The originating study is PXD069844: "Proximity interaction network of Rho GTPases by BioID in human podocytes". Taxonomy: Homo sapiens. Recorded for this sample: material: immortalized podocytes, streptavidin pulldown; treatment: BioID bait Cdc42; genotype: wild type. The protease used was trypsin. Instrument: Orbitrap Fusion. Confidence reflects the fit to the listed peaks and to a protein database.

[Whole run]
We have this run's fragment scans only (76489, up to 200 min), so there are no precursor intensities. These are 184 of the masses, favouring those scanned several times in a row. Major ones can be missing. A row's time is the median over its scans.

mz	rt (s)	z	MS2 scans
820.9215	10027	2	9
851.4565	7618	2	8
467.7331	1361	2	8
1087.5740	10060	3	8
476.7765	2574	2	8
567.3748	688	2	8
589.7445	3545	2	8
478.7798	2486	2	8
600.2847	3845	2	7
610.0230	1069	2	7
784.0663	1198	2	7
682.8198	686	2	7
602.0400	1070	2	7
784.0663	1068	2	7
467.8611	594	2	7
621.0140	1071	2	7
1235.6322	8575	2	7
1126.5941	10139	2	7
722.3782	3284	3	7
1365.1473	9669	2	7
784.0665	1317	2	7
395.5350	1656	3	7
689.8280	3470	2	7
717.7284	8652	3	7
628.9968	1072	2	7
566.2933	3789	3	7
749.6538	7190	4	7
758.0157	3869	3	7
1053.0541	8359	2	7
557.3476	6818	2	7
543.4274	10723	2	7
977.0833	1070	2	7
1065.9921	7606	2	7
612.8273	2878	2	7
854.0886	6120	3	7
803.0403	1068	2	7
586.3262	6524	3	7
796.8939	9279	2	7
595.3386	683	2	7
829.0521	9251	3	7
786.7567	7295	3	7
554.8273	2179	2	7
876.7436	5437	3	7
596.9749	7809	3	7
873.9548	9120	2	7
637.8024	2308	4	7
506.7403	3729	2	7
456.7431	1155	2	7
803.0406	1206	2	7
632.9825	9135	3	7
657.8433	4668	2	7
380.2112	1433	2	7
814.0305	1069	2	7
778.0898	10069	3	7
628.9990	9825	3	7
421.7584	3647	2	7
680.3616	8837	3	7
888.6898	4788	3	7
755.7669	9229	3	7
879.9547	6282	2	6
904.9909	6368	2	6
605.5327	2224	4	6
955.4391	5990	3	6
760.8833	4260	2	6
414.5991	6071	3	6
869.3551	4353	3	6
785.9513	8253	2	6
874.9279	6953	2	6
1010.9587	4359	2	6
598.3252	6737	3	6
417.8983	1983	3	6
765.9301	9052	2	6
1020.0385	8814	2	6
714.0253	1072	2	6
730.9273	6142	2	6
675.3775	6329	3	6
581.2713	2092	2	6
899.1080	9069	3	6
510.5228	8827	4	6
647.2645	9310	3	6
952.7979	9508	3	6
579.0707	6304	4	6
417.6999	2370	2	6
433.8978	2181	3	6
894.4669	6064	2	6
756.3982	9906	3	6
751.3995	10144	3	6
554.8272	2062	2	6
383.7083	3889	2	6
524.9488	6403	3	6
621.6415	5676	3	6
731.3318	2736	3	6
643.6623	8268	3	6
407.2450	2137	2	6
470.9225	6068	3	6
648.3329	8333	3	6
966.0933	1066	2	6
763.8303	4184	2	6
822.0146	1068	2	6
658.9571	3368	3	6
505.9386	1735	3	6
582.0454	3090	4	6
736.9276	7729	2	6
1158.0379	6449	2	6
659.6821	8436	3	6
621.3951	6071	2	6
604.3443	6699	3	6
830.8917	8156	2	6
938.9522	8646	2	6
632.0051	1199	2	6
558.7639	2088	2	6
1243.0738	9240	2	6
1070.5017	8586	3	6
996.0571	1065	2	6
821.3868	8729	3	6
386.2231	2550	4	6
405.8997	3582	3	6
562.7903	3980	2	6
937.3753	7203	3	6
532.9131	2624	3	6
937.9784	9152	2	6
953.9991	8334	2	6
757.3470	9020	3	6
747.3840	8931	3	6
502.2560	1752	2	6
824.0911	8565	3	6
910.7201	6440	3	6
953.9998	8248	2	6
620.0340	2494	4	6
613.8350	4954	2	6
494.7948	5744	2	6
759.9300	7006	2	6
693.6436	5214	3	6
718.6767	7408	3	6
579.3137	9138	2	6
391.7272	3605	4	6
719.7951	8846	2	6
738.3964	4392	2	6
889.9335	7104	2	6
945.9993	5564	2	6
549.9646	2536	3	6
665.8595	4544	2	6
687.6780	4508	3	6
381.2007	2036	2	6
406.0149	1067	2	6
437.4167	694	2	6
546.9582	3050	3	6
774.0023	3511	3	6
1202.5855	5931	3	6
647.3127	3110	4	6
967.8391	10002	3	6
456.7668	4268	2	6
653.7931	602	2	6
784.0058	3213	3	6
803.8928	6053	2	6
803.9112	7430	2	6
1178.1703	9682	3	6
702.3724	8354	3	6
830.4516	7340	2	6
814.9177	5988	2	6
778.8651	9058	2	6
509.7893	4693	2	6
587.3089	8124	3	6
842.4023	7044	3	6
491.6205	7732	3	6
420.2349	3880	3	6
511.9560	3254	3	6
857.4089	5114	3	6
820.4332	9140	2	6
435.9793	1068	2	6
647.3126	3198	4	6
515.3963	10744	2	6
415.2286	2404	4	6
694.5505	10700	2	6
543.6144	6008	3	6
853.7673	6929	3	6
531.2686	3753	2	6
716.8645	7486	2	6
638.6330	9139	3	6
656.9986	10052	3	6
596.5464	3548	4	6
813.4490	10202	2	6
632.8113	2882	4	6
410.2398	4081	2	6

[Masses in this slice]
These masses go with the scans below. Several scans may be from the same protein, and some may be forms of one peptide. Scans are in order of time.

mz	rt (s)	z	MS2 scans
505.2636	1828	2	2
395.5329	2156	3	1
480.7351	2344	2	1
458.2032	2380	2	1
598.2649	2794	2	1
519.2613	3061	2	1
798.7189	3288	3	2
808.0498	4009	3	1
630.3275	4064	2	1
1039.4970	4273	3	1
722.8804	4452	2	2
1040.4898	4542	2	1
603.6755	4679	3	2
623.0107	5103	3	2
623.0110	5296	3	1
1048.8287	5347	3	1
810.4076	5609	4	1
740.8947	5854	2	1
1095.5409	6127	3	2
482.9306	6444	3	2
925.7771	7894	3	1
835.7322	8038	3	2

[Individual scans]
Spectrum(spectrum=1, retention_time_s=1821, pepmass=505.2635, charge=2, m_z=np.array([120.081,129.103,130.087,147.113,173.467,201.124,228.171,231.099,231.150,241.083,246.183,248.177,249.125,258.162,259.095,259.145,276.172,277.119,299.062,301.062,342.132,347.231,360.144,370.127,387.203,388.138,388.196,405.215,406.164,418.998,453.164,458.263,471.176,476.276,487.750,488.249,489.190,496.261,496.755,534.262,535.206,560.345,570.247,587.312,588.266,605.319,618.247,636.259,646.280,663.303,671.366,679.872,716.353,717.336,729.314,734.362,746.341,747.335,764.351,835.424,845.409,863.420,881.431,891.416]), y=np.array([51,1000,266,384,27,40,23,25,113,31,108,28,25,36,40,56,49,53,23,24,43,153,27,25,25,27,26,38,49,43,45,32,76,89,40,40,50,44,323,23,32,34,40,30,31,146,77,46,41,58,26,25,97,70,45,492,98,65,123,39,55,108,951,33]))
Interpreted peaks: 147.113 (y1), 246.183 (y2), 347.231 (y3), 476.276 (y4), 605.319 (y5), 734.362 (y6), 881.431 (y7), 276.172 (b2), 405.215 (b3), 534.262 (b4), 663.303 (b5), 764.351 (b6), 863.420 (b7), 129.103 (y1-H2O), 130.087 (y1-NH3), 228.171 (y2-H2O), 458.263 (y4-H2O), 587.312 (y5-H2O), 716.353 (y6-H2O), 717.336 (y6-NH3), 258.162 (b2-H2O), 259.145 (b2-NH3), 387.203 (b3-H2O), 646.280 (b5-NH3), 746.341 (b6-H2O), 845.409 (b7-H2O), 248.177 (a2), 835.424 (a7), 496.261 (p-H2O 2+), 496.755 (p-NH3 2+), 201.124 (int TV), 231.099 (int ET), 241.083 (int EE-H2O), 249.125 (int FE-CO), 259.095 (int EE), 277.119 (int FE), 342.132 (int EET-H2O), 360.144 (int EET), 370.127 (int EEE-H2O), 388.138 (int EEE), 406.164 (int FEE), 489.190 (int EEET), 535.206 (int FEEE), 120.081 (imm F)
Assignment: KFEEETVK
Chance of being right: 99%

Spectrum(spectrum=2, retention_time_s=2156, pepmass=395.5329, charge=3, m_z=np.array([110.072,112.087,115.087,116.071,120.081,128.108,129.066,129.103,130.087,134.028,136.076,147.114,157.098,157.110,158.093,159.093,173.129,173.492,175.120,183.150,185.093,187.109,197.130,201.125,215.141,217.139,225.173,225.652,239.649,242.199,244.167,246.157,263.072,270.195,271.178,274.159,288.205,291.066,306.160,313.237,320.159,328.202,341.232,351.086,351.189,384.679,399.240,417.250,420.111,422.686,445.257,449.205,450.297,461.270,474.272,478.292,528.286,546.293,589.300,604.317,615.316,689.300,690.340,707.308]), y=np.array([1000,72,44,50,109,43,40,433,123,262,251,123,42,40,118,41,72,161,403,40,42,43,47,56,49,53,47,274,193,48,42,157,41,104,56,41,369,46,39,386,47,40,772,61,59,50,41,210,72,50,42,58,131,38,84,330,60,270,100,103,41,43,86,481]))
Interpreted peaks: 175.120 (y1), 288.205 (y2), 417.250 (y3), 546.293 (y4), 707.308 (y5), 422.686 (y6 2+), 270.195 (b2), 341.232 (b3), 478.292 (b4), 239.649 (b4 2+), 320.159 (b5 2+), 384.679 (b6 2+), 449.205 (b7 2+), 157.110 (y1-H2O), 158.093 (y1-NH3), 271.178 (y2-NH3), 399.240 (y3-H2O), 528.286 (y4-H2O), 689.300 (y5-H2O), 461.270 (b4-NH3), 242.199 (a2), 313.237 (a3), 450.297 (a4), 263.072 (int C(cm)E-CO), 291.066 (int C(cm)E), 420.111 (int C(cm)EE), 110.072 (imm H), 112.087 (imm R-NH3)
Assignment: RLAHC(cm)EELR
Chance of being right: 99%

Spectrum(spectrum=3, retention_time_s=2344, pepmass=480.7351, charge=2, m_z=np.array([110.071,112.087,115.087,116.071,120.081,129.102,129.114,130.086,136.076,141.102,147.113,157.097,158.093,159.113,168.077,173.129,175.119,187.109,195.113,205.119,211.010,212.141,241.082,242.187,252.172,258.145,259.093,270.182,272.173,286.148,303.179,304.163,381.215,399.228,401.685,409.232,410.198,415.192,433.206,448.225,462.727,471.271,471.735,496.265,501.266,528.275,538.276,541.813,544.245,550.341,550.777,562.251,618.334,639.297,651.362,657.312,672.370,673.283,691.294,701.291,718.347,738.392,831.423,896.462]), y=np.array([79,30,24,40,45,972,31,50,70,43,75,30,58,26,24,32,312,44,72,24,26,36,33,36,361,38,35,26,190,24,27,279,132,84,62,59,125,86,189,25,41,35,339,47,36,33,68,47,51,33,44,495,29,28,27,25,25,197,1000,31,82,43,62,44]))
Interpreted peaks: 175.119 (y1), 304.163 (y2), 433.206 (y3), 562.251 (y4), 691.294 (y5), 410.198 (y6 2+), 270.182 (b2), 399.228 (b3), 528.275 (b4), 657.312 (b5), 158.093 (y1-NH3), 286.148 (y2-H2O), 415.192 (y3-H2O), 544.245 (y4-H2O), 673.283 (y5-H2O), 401.685 (y6-NH3 2+), 252.172 (b2-H2O), 381.215 (b3-H2O), 639.297 (b5-H2O), 242.187 (a2), 471.735 (p-H2O 2+), 241.082 (int EE-H2O), 258.145 (int KE), 259.093 (int EE), 112.087 (imm R-NH3), 129.114 (imm R)
Assignment: (fo)-LKEEEER
Chance of being right: 90%

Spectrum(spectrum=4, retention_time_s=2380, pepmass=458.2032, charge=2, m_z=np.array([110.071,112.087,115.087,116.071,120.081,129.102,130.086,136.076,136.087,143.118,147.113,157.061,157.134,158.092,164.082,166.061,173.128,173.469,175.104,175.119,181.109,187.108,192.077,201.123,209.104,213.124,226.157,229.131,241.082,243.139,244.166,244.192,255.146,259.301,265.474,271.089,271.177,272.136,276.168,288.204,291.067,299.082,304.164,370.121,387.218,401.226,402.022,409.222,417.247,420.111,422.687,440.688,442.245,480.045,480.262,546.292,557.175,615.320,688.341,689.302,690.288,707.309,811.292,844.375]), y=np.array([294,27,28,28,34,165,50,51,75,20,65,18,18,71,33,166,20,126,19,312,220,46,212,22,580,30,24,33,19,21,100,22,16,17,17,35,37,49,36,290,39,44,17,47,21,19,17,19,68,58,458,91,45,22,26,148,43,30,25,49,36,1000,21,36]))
Relative to scan 2, this peptide measures about 269.19 Da lighter. Shared peaks include scan 2's y1, y2, y3, y4, y5 and y6 2+. Moved by the same mass: that scan's b4 to 209.104 (b2 here).
Interpreted peaks: 175.119 (y1), 288.204 (y2), 417.247 (y3), 546.292 (y4), 707.309 (y5), 844.375 (y6), 422.687 (y6 2+), 209.104 (b2), 370.121 (b3), 158.092 (y1-NH3), 271.177 (y2-NH3), 689.302 (y5-H2O), 690.288 (y5-NH3), 241.082 (b4-H2O 2+), 181.109 (a2), 271.089 (int HC(cm)-CO), 291.067 (int C(cm)E), 299.082 (int HC(cm)), 420.111 (int C(cm)EE), 110.071 (imm H), 112.087 (imm R-NH3)
Assignment: AHC(cm)EELR
Chance of being right: 99%

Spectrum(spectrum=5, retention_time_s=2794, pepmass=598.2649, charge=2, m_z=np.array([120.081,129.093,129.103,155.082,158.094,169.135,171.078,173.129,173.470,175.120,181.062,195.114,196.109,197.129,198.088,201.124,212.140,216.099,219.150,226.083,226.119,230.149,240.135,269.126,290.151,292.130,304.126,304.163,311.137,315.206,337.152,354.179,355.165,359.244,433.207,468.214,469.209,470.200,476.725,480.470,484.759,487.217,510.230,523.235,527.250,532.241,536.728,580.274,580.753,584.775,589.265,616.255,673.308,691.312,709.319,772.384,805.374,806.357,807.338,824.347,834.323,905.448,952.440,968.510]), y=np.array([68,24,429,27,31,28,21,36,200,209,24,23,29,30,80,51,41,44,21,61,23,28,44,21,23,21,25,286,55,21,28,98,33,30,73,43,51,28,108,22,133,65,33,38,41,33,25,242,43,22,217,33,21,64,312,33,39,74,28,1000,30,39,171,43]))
Interpreted peaks: 175.120 (y1), 304.163 (y2), 433.207 (y3), 580.274 (y4), 709.319 (y5), 355.165 (y5 2+), 824.347 (y6), 952.440 (y7), 476.725 (y7 2+), 527.250 (y8 2+), 487.217 (b4), 616.255 (b5), 158.094 (y1-NH3), 691.312 (y5-H2O), 468.214 (y7-NH3 2+), 226.083 (b2-H2O), 354.179 (b3-H2O), 469.209 (b4-H2O), 216.099 (a2), 589.265 (p-H2O 2+), 212.140 (int TK-H2O), 230.149 (int TK), 120.081 (imm F)
Assignment: (fo)-NTKDEFEER
Chance of being right: 90%

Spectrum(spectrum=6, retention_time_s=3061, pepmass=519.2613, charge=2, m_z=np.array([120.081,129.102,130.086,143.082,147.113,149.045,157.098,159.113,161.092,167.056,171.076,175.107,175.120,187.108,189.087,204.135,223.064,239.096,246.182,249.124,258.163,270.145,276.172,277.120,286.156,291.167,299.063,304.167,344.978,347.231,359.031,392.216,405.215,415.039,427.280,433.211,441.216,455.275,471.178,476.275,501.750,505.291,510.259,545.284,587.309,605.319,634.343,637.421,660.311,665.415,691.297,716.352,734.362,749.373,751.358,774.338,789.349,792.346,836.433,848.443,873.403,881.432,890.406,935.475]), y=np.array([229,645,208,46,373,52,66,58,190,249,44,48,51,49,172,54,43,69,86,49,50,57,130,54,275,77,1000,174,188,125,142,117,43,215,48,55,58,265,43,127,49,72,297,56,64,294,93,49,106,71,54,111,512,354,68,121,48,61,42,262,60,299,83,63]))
Against scan 1, the neutral mass is about 28.00 Da heavier. The peaks in common include that scan's y1, y2, y3, y4, y5, y6 and y7. Moved by the same mass: that scan's b2 to 304.167, b3 to 433.211, b5 to 691.297, b6 to 792.346.
Interpreted peaks: 147.113 (y1), 246.182 (y2), 347.231 (y3), 476.275 (y4), 605.319 (y5), 734.362 (y6), 881.432 (y7), 441.216 (y7 2+), 157.098 (b1), 304.167 (b2), 433.211 (b3), 691.297 (b5), 792.346 (b6), 130.086 (y1-NH3), 587.309 (y5-H2O), 716.352 (y6-H2O), 286.156 (b2-H2O), 774.338 (b6-H2O), 873.403 (b7-H2O), 129.102 (a1), 276.172 (a2), 405.215 (a3), 510.259 (p-H2O 2+), 249.124 (int FE-CO), 277.120 (int FE), 120.081 (imm F)
Assignment: (fo)-KFEEETVK
Chance of being right: 90%

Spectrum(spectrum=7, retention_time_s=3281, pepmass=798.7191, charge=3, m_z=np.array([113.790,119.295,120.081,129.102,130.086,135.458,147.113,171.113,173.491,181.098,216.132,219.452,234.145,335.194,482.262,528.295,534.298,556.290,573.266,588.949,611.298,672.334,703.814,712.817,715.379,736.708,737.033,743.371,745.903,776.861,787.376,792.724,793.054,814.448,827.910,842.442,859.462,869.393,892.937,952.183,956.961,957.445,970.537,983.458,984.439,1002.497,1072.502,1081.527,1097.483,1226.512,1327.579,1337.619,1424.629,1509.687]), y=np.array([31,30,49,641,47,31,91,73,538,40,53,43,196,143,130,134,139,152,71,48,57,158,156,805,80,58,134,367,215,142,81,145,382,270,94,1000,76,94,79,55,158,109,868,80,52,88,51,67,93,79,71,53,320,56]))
Interpreted peaks: 147.113 (y1), 234.145 (y2), 335.194 (y3), 482.262 (y4), 611.298 (y5), 869.393 (y7), 1097.483 (y9), 1226.512 (y10), 1327.579 (y11), 1424.629 (y12), 712.817 (y12 2+), 776.861 (y13 2+), 573.266 (b5), 672.334 (b6), 743.371 (b7), 842.442 (b8), 970.537 (b9), 534.298 (b10 2+), 827.910 (b15 2+), 956.961 (b17 2+), 129.102 (y1-H2O), 130.086 (y1-NH3), 216.132 (y2-H2O), 703.814 (y12-H2O 2+), 1072.502 (b19-NH3 2+), 715.379 (a7), 814.448 (a8), 792.724 (p-H2O 3+), 793.054 (p-NH3 3+), 171.113 (int VA), 120.081 (imm F)
Assignment: ADRETVAVKPTENNEEEFTSK
Chance of being right: 99%

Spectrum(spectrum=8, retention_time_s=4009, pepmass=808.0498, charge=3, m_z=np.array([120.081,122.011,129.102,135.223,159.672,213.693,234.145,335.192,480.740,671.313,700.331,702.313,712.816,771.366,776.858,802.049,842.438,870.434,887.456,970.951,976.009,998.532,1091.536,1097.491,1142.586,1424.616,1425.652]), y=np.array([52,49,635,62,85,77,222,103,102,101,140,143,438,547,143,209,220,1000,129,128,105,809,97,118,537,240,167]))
Interpreted peaks: 234.145 (y2), 335.192 (y3), 1097.491 (y9), 1424.616 (y12), 712.816 (y12 2+), 776.858 (y13 2+), 700.331 (b6), 771.366 (b7), 870.434 (b8), 998.532 (b9), 970.951 (b17 2+), 129.102 (y1-H2O), 842.438 (a8), 802.049 (p-H2O 3+), 120.081 (imm F)
Assignment: (fo)-ADRETVAVKPTENNEEEFTSK
Chance of being right: 30%

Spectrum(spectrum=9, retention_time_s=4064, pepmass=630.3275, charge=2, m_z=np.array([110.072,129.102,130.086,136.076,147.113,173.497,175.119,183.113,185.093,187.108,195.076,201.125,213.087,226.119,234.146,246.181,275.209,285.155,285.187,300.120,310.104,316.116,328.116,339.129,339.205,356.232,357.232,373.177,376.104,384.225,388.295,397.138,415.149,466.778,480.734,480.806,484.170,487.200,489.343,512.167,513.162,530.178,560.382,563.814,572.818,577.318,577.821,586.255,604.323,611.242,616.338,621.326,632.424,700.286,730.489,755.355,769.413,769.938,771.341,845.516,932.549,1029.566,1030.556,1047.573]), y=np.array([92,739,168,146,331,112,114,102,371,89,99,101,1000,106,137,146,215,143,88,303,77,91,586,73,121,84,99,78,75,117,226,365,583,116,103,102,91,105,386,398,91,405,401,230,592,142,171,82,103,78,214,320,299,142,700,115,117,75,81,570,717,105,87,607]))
Interpreted peaks: 147.113 (y1), 275.209 (y2), 388.295 (y3), 489.343 (y4), 560.382 (y5), 730.489 (y7), 845.516 (y8), 932.549 (y9), 466.778 (y9 2+), 1047.573 (y10), 572.818 (y11 2+), 213.087 (b2), 328.116 (b3), 415.149 (b4), 530.178 (b5), 700.286 (b7), 129.102 (y1-H2O), 130.086 (y1-NH3), 357.232 (y7-NH3 2+), 1029.566 (y10-H2O), 1030.556 (y10-NH3), 563.814 (y11-H2O 2+), 195.076 (b2-H2O), 310.104 (b3-H2O), 397.138 (b4-H2O), 512.167 (b5-H2O), 611.242 (b6-H2O), 185.093 (a2), 300.120 (a3), 621.326 (p-H2O 2+), 373.177 (int SDVA)
Assignment: (fo)-SPDSDVAATLKK
Chance of being right: 85%
Alternative assignments: S(fo)PDSDVAATLKK [5%]

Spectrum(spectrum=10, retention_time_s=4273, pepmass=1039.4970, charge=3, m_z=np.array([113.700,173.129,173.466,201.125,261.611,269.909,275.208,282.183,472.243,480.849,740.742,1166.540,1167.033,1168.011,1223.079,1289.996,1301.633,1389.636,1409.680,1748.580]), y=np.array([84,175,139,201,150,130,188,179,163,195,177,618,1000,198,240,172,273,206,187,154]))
Interpreted peaks: 275.208 (y2), 1389.636 (y13), 1166.540 (y22 2+), 1223.079 (y23 2+), 201.125 (b2), 282.183 (b3-H2O), 173.129 (a2), 1167.033 (y22 2+ 13C)
Assignment: VTVDTGVIPASEEKAETPTAAEDDNEGDKK
Chance of being right: 60%

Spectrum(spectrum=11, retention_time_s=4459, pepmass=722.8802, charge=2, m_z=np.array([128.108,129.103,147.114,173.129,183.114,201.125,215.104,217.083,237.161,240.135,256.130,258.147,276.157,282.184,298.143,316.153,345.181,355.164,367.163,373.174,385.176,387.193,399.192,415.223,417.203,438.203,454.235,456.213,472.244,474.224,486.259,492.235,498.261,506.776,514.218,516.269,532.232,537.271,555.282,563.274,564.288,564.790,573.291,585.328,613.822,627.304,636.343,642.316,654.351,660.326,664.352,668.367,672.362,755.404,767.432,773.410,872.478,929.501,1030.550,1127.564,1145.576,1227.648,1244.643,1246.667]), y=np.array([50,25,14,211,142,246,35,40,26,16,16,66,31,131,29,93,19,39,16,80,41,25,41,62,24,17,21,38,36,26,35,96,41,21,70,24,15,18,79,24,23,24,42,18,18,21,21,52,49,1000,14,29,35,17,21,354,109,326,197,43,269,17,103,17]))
Interpreted peaks: 147.114 (y1), 276.157 (y2), 492.235 (y4), 563.274 (y5), 660.326 (y6), 773.410 (y7), 872.478 (y8), 929.501 (y9), 1030.550 (y10), 1145.576 (y11), 1244.643 (y12), 201.125 (b2), 415.223 (b4), 516.269 (b5), 573.291 (b6), 672.362 (b7), 129.103 (y1-H2O), 258.147 (y2-H2O), 387.193 (y3-H2O), 474.224 (y4-H2O), 642.316 (y6-H2O), 755.404 (y7-H2O), 506.776 (y10-H2O 2+), 1127.564 (y11-H2O), 564.288 (y11-H2O 2+), 613.822 (y12-H2O 2+), 664.352 (y13-H2O 2+), 183.114 (b2-H2O), 282.184 (b3-H2O), 498.261 (b5-H2O), 555.282 (b6-H2O), 654.351 (b7-H2O), 767.432 (b8-H2O), 173.129 (a2), 215.104 (int VD), 217.083 (int DT), 256.130 (int PAS), 298.143 (int TVD-H2O), 316.153 (int TVD), 373.174 (int VDTG), 385.176 (int PASE), 417.203 (int TVDT), 514.218 (int PASEE), 564.790 (y11-H2O 2+ 13C)
Assignment: VTVDTGVIPASEEK
Chance of being right: 99%

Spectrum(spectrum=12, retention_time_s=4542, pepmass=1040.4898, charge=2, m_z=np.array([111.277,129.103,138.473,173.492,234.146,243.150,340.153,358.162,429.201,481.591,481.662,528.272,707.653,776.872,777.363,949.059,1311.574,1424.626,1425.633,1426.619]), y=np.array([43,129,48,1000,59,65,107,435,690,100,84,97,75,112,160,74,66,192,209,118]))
Interpreted peaks: 234.146 (y2), 1424.626 (y12), 776.872 (y13 2+), 358.162 (b3), 429.201 (b4), 528.272 (b5), 129.103 (y1-H2O), 340.153 (b3-H2O), 1425.633 (y12 13C)
Assignment: (fo)-ETVAVKPTENNEEEFTSK
Chance of being right: 40%

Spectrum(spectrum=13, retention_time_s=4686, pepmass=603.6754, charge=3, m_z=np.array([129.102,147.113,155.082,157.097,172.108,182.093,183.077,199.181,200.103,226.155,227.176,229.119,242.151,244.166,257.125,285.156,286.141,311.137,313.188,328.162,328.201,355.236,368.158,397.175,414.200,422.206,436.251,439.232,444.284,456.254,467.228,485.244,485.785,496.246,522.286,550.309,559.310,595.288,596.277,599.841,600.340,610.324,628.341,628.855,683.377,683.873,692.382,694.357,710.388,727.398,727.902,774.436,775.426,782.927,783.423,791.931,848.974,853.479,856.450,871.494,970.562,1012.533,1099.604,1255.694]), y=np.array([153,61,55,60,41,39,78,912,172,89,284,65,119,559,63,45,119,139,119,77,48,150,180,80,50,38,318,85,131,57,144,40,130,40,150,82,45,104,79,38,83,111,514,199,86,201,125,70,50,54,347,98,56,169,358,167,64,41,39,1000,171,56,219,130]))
Interpreted peaks: 147.113 (y1), 244.166 (y2), 444.284 (y4), 559.310 (y5), 774.436 (y7), 871.494 (y8), 436.251 (y8 2+), 970.562 (y9), 485.785 (y9 2+), 1099.604 (y10), 550.309 (y10 2+), 599.841 (y11 2+), 1255.694 (y12), 692.382 (y13 2+), 727.902 (y14 2+), 791.931 (y15 2+), 227.176 (b2), 355.236 (b3), 683.377 (b13 2+), 129.102 (y1-H2O), 226.155 (y2-H2O), 853.479 (y8-H2O), 683.873 (y13-NH3 2+), 782.927 (y15-H2O 2+), 199.181 (a2), 157.097 (int GV), 172.108 (int QA-CO), 200.103 (int QA), 229.119 (int VE), 242.151 (int LQ), 257.125 (int AQG), 285.156 (int QGV), 286.141 (int GVE), 313.188 (int LQA), 328.162 (int QAQ), 414.200 (int QGVE)
Assignment: LLQAQGVEVPSKDSLPK
Chance of being right: 99%

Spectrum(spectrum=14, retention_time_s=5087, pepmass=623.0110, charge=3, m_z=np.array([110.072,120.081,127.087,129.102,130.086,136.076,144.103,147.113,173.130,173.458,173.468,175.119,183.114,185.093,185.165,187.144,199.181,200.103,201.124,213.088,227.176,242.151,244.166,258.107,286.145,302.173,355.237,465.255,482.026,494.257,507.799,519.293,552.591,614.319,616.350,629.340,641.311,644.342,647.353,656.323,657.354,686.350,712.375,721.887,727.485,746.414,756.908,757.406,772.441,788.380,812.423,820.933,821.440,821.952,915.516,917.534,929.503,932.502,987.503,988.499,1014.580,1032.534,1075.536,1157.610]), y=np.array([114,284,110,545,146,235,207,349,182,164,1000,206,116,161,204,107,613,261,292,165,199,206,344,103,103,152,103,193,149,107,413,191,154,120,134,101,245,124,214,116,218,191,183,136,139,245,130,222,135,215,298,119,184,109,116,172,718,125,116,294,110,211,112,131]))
Compared with scan 13, this peptide measures about 58.01 Da heavier. Shared peaks include that scan's b2, b3, y1 and y2. Shifted by that mass, divided by the ion's charge: scan 13's b13 2+ to 712.375, y8 to 929.503, y8 2+ to 465.255, y10 to 1157.610, y14 2+ to 756.908.
Interpreted peaks: 147.113 (y1), 244.166 (y2), 929.503 (y8), 465.255 (y8 2+), 1157.610 (y10), 657.354 (y12 2+), 756.908 (y14 2+), 820.933 (y15 2+), 227.176 (b2), 355.237 (b3), 712.375 (b13 2+), 812.423 (b15 2+), 129.102 (y1-H2O), 130.086 (y1-NH3), 821.440 (b8-H2O), 199.181 (a2), 757.406 (y14 2+ 13C)
Assignment: LLQAQGVEVPSK(cm)DSLPK
Chance of being right: 65%

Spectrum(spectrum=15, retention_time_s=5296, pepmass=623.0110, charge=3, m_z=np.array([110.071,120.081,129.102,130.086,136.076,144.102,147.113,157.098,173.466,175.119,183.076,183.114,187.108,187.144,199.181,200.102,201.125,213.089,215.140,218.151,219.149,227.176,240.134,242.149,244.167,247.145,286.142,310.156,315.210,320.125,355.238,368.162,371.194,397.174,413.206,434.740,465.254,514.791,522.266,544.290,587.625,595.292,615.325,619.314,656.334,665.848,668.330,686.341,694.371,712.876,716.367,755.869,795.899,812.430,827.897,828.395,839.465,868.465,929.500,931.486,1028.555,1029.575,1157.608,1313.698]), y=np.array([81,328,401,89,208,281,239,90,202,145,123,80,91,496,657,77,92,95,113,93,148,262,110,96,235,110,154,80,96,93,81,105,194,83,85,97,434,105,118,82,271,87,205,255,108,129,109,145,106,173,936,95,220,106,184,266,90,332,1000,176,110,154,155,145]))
Relative to scan 13, the neutral mass is about 58.01 Da heavier. The peaks in common include scan 13's b2, b3, y1 and y2. Shifted by that mass, divided by the ion's charge: scan 13's y8 to 929.500, y8 2+ to 465.254, y9 to 1028.555, y9 2+ to 514.791, y10 to 1157.608.
Interpreted peaks: 147.113 (y1), 244.167 (y2), 929.500 (y8), 465.254 (y8 2+), 1028.555 (y9), 514.791 (y9 2+), 1157.608 (y10), 1313.698 (y12), 227.176 (b2), 355.238 (b3), 839.465 (b8), 812.430 (b15 2+), 129.102 (y1-H2O), 130.086 (y1-NH3), 712.876 (y13-NH3 2+), 868.465 (y16-H2O 2+), 199.181 (a2), 286.142 (int GVE), 371.194 (int PSK(cm)), 413.206 (int EVPS), 686.341 (int PSK(cm)DSL)
Assignment: LLQAQGVEVPSK(cm)DSLPK
Chance of being right: 70%

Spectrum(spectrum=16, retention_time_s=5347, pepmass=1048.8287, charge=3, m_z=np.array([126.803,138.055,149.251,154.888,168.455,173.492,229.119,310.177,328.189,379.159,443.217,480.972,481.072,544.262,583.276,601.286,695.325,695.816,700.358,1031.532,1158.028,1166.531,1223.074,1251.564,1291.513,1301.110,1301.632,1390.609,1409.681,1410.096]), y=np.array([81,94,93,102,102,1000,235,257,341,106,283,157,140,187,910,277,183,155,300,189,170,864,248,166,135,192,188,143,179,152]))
Interpreted peaks: 1166.531 (y22 2+), 1223.074 (y23 2+), 1301.110 (y25 2+), 229.119 (b2), 328.189 (b3), 443.217 (b4), 544.262 (b5), 601.286 (b6), 700.358 (b7), 1158.028 (y22-NH3 2+), 310.177 (b3-H2O), 583.276 (b6-H2O)
Assignment: (fo)-VTVDTGVIPASEEKAETPTAAEDDNEGDKK
Chance of being right: 40%

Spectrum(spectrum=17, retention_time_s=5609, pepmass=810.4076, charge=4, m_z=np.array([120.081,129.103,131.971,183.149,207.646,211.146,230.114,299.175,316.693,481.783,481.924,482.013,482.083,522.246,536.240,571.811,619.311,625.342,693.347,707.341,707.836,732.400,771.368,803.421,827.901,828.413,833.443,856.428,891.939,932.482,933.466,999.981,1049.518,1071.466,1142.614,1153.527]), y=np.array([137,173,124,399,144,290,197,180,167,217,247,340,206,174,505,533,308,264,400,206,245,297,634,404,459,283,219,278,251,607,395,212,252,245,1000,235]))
Interpreted peaks: 619.311 (y5), 732.400 (y6), 803.421 (y7), 932.482 (y8), 1142.614 (y10), 571.811 (y10 2+), 1071.466 (b11), 536.240 (b11 2+), 707.341 (b14 2+), 771.368 (b15 2+), 827.901 (b16 2+), 856.428 (b17 2+), 891.939 (b18 2+), 129.103 (y1-H2O), 933.466 (b19-H2O 2+), 183.149 (int PL-CO), 211.146 (int PL), 230.114 (int TQ), 299.175 (int QIG)
Assignment: HTHVQD(-h2o)GEAGGITQQIGATNVPLEAINEQTK
Chance of being right: 20%
Alternative assignments: HT(-h2o)HVQDGEAGGITQQIGATNVPLEAINEQTK [10%]

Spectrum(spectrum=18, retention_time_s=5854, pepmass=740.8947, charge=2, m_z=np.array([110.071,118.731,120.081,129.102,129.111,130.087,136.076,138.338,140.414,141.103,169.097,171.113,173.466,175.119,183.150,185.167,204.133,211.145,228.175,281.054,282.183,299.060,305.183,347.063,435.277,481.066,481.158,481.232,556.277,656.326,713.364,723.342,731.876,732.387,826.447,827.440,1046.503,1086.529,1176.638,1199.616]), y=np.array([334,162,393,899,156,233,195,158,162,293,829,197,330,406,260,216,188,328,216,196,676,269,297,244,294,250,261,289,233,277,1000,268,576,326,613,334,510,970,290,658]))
Interpreted peaks: 204.133 (y2), 305.183 (y3), 656.326 (y6), 713.364 (y7), 826.447 (y8), 1086.529 (y10), 1199.616 (y11), 169.097 (b2), 282.183 (b3), 556.277 (b5), 129.102 (y1-H2O), 130.087 (y1-NH3), 141.103 (a2), 732.387 (p-NH3 2+), 171.113 (int LG), 183.150 (int PI-CO), 211.145 (int PI), 110.071 (imm H)
Assignment: APIIC(cm)VLGHVDTGK
Chance of being right: 99%

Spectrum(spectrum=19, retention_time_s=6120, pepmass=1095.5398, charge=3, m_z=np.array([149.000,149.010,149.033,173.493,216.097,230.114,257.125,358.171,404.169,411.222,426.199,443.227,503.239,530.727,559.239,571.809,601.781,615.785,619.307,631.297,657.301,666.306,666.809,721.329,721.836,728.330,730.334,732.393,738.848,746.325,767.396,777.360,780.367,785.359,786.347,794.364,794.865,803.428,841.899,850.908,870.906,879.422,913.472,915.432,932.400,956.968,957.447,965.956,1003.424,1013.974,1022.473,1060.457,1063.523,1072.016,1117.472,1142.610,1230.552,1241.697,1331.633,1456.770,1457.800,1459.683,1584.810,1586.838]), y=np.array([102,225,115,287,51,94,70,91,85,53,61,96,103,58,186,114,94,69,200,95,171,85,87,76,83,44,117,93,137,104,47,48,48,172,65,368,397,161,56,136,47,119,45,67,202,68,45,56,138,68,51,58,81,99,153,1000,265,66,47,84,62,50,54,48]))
Interpreted peaks: 619.307 (y5), 732.393 (y6), 803.428 (y7), 1142.610 (y10), 571.809 (y10 2+), 1456.770 (y13), 404.169 (b3), 503.239 (b4), 631.297 (b5), 746.325 (b6), 1003.424 (b9), 1060.457 (b10), 530.727 (b10 2+), 1117.472 (b11), 559.239 (b11 2+), 1230.552 (b12), 615.785 (b12 2+), 666.306 (b13 2+), 730.334 (b14 2+), 794.364 (b15 2+), 850.908 (b16 2+), 879.422 (b17 2+), 1022.473 (b20 2+), 1072.016 (b21 2+), 657.301 (b13-H2O 2+), 721.329 (b14-H2O 2+), 785.359 (b15-H2O 2+), 841.899 (b16-H2O 2+), 870.906 (b17-NH3 2+), 1013.974 (b20-NH3 2+), 230.114 (int TQ), 257.125 (int QQ), 358.171 (int TQQ), 666.809 (b13 2+ 13C), 721.836 (b14-H2O 2+ 13C), 794.865 (b15 2+ 13C)
Assignment: (fo)-HTHVQDGEAGGITQQIGATNVPLEAINEQTK
Chance of being right: 80%

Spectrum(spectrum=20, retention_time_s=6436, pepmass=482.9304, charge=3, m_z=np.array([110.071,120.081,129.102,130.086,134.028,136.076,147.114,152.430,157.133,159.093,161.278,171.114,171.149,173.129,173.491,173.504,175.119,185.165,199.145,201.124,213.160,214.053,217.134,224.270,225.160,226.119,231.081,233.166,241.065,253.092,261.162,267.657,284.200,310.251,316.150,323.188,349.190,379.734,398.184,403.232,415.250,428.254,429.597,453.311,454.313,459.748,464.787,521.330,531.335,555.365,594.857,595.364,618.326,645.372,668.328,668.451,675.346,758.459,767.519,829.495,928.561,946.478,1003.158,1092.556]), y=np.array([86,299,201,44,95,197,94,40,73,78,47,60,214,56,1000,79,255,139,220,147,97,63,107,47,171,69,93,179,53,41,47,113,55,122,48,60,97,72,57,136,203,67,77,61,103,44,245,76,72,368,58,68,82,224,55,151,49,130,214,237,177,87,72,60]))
Interpreted peaks: 175.119 (y1), 403.232 (y3), 531.335 (y4), 645.372 (y5), 323.188 (y5 2+), 758.459 (y6), 379.734 (y6 2+), 829.495 (y7), 415.250 (y7 2+), 928.561 (y8), 464.787 (y8 2+), 521.330 (y9 2+), 594.857 (y10 2+), 241.065 (b2-H2O), 134.028 (a1), 231.081 (a2), 284.200 (int IVA), 120.081 (imm F), 595.364 (y10 2+ 13C)
Assignment: C(cm)PFIVALNKIDR
Chance of being right: 99%

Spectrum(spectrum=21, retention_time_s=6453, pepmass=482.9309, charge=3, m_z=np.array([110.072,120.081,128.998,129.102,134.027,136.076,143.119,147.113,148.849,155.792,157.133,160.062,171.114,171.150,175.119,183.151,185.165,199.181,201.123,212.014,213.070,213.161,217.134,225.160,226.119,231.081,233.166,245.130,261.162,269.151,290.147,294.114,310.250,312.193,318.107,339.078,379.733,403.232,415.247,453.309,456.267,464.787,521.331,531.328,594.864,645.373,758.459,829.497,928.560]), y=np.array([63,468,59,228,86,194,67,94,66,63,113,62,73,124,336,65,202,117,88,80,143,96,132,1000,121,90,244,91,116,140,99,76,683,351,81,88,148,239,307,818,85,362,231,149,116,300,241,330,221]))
The same precursor as scan 20 and at about the same time. Shared peaks include scan 20's y6, y6 2+, y7, y7 2+, y8, y8 2+, y9 2+ and y10 2+.
Interpreted peaks: 175.119 (y1), 290.147 (y2), 403.232 (y3), 531.328 (y4), 645.373 (y5), 758.459 (y6), 379.733 (y6 2+), 829.497 (y7), 415.247 (y7 2+), 928.560 (y8), 464.787 (y8 2+), 521.331 (y9 2+), 594.864 (y10 2+), 456.267 (y8-NH3 2+), 134.027 (a1), 231.081 (a2), 120.081 (imm F)
Assignment: C(cm)PFIVALNKIDR
Chance of being right: 99%

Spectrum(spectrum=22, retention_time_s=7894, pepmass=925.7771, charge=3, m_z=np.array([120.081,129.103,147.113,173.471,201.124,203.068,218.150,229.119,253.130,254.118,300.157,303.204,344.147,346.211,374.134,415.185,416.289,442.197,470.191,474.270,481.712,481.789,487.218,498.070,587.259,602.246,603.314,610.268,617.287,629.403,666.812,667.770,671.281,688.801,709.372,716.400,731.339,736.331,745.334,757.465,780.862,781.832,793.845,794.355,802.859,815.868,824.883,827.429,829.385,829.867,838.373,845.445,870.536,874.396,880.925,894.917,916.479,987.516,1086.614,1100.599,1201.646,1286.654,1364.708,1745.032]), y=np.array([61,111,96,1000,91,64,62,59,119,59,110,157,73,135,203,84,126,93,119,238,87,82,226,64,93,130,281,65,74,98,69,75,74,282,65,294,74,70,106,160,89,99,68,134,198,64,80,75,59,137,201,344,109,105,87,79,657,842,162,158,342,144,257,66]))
Interpreted peaks: 147.113 (y1), 218.150 (y2), 346.211 (y4), 474.270 (y6), 603.314 (y7), 716.400 (y8), 845.445 (y9), 916.479 (y10), 987.516 (y11), 1100.599 (y12), 1286.654 (y14), 487.218 (b4), 602.246 (b5), 688.801 (b12 2+), 745.334 (b13 2+), 802.859 (b14 2+), 838.373 (b15 2+), 894.917 (b16 2+), 129.103 (y1-H2O), 201.124 (y2-NH3), 827.429 (y9-H2O), 253.130 (b2-H2O), 254.118 (b2-NH3), 470.191 (b4-NH3), 736.331 (b13-H2O 2+), 793.845 (b14-H2O 2+), 829.867 (b15-NH3 2+), 203.068 (int DS), 229.119 (int DI), 300.157 (int LDA), 344.147 (int DDI), 415.185 (int DLDA)
Assignment: (fo)-NKSEDSTKDDIDLDALAAEIEGAGAAK
Chance of being right: 90%

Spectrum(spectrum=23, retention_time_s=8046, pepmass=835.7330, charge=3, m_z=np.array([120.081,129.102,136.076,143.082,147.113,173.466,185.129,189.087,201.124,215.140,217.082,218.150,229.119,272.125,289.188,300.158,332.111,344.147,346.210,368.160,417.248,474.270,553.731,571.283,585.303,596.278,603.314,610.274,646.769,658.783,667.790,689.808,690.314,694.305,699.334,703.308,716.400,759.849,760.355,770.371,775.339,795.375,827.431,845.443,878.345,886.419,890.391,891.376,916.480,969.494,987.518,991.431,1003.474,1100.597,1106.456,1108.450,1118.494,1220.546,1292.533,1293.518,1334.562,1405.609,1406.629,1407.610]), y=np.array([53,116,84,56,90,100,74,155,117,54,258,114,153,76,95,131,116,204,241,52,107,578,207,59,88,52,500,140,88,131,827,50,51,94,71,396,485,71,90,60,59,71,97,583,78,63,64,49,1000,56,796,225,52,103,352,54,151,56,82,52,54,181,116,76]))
Relative to scan 22, this peptide measures about 270.13 Da lighter. Recurring here: scan 22's y4, y6, y7, y8, y9, y10, y11 and y12. Moved by the same mass, divided by the ion's charge: scan 22's b4 to 217.082 (b2 here), b5 to 332.111 (b3 here), b12 2+ to 553.731 (b10 2+ here), b13 2+ to 610.274 (b11 2+ here), b14 2+ to 667.790 (b12 2+ here).
Interpreted peaks: 147.113 (y1), 218.150 (y2), 289.188 (y3), 346.210 (y4), 417.248 (y5), 474.270 (y6), 603.314 (y7), 716.400 (y8), 845.443 (y9), 916.480 (y10), 987.518 (y11), 1100.597 (y12), 217.082 (b2), 332.111 (b3), 878.345 (b8), 991.431 (b9), 1106.456 (b10), 553.731 (b10 2+), 610.274 (b11 2+), 1334.562 (b12), 667.790 (b12 2+), 1405.609 (b13), 703.308 (b13 2+), 759.849 (b14 2+), 795.375 (b15 2+), 129.102 (y1-H2O), 201.124 (y2-NH3), 585.303 (y7-H2O), 827.431 (y9-H2O), 658.783 (b12-H2O 2+), 694.305 (b13-H2O 2+), 189.087 (a2), 143.082 (int AA), 185.129 (int AL), 229.119 (int DI), 272.125 (int AAE), 300.158 (int LDA), 344.147 (int DDI), 760.355 (b14 2+ 13C)
Assignment: SEDSTKDDIDLDALAAEIEGAGAAK
Chance of being right: 99%

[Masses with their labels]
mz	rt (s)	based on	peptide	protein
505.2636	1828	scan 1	KFEEETVK	EIF5B
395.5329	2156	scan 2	RLAHC(cm)EELR	EIF5B
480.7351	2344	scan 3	(fo)-LKEEEER	EIF5B (or a close relative)
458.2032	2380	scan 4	AHC(cm)EELR	EIF5B
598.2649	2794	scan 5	(fo)-NTKDEFEER	EIF5B
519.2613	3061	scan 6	(fo)-KFEEETVK	EIF5B
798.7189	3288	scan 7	ADRETVAVKPTENNEEEFTSK	EIF5B
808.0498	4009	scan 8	(fo)-ADRETVAVKPTENNEEEFTSK (only a guess)	EIF5B, if the peptide is right
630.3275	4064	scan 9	(fo)-SPDSDVAATLKK (site uncertain)	EIF5B
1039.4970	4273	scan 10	VTVDTGVIPASEEKAETPTAAEDDNEGDKK (uncertain)	EIF5B, if the peptide is right
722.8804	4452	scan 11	VTVDTGVIPASEEK	EIF5B
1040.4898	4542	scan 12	(fo)-ETVAVKPTENNEEEFTSK (only a guess)	EIF5B, if the peptide is right
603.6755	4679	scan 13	LLQAQGVEVPSKDSLPK	EIF5B
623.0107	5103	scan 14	LLQAQGVEVPSK(cm)DSLPK (uncertain)	EIF5B, if the peptide is right
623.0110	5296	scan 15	LLQAQGVEVPSK(cm)DSLPK (uncertain)	EIF5B, if the peptide is right
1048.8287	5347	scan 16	(fo)-VTVDTGVIPASEEKAETPTAAEDDNEGDKK (only a guess)	EIF5B, if the peptide is right
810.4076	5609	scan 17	HTHVQD(-h2o)GEAGGITQQIGATNVPLEAINEQTK (only a guess)	EIF5B, if the peptide is right
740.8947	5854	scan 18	APIIC(cm)VLGHVDTGK	EIF5B
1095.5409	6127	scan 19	(fo)-HTHVQDGEAGGITQQIGATNVPLEAINEQTK (uncertain)	EIF5B, if the peptide is right
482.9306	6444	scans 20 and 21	C(cm)PFIVALNKIDR	EIF5B
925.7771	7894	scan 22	(fo)-NKSEDSTKDDIDLDALAAEIEGAGAAK	EIF5B
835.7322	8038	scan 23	SEDSTKDDIDLDALAAEIEGAGAAK	EIF5B

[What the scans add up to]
- Scans 1, 2, 3, 4, 5, 6, 7, 9, 11, 13, 18, 20, 21, 22 and 23: 13 peptides of Eukaryotic translation initiation factor 5B (EIF5B, O60841). These scans cover residues 7-33, 74-94, 275-282, 285-298, 351-357, 425-441, 631-644, 749-760, 767-778, 782-790 and 849-857 of its 1220 residues. 1 of the peptides could also come from a close relative. Scans 8, 10, 12, 14, 15, 16, 17 and 19 may belong here too.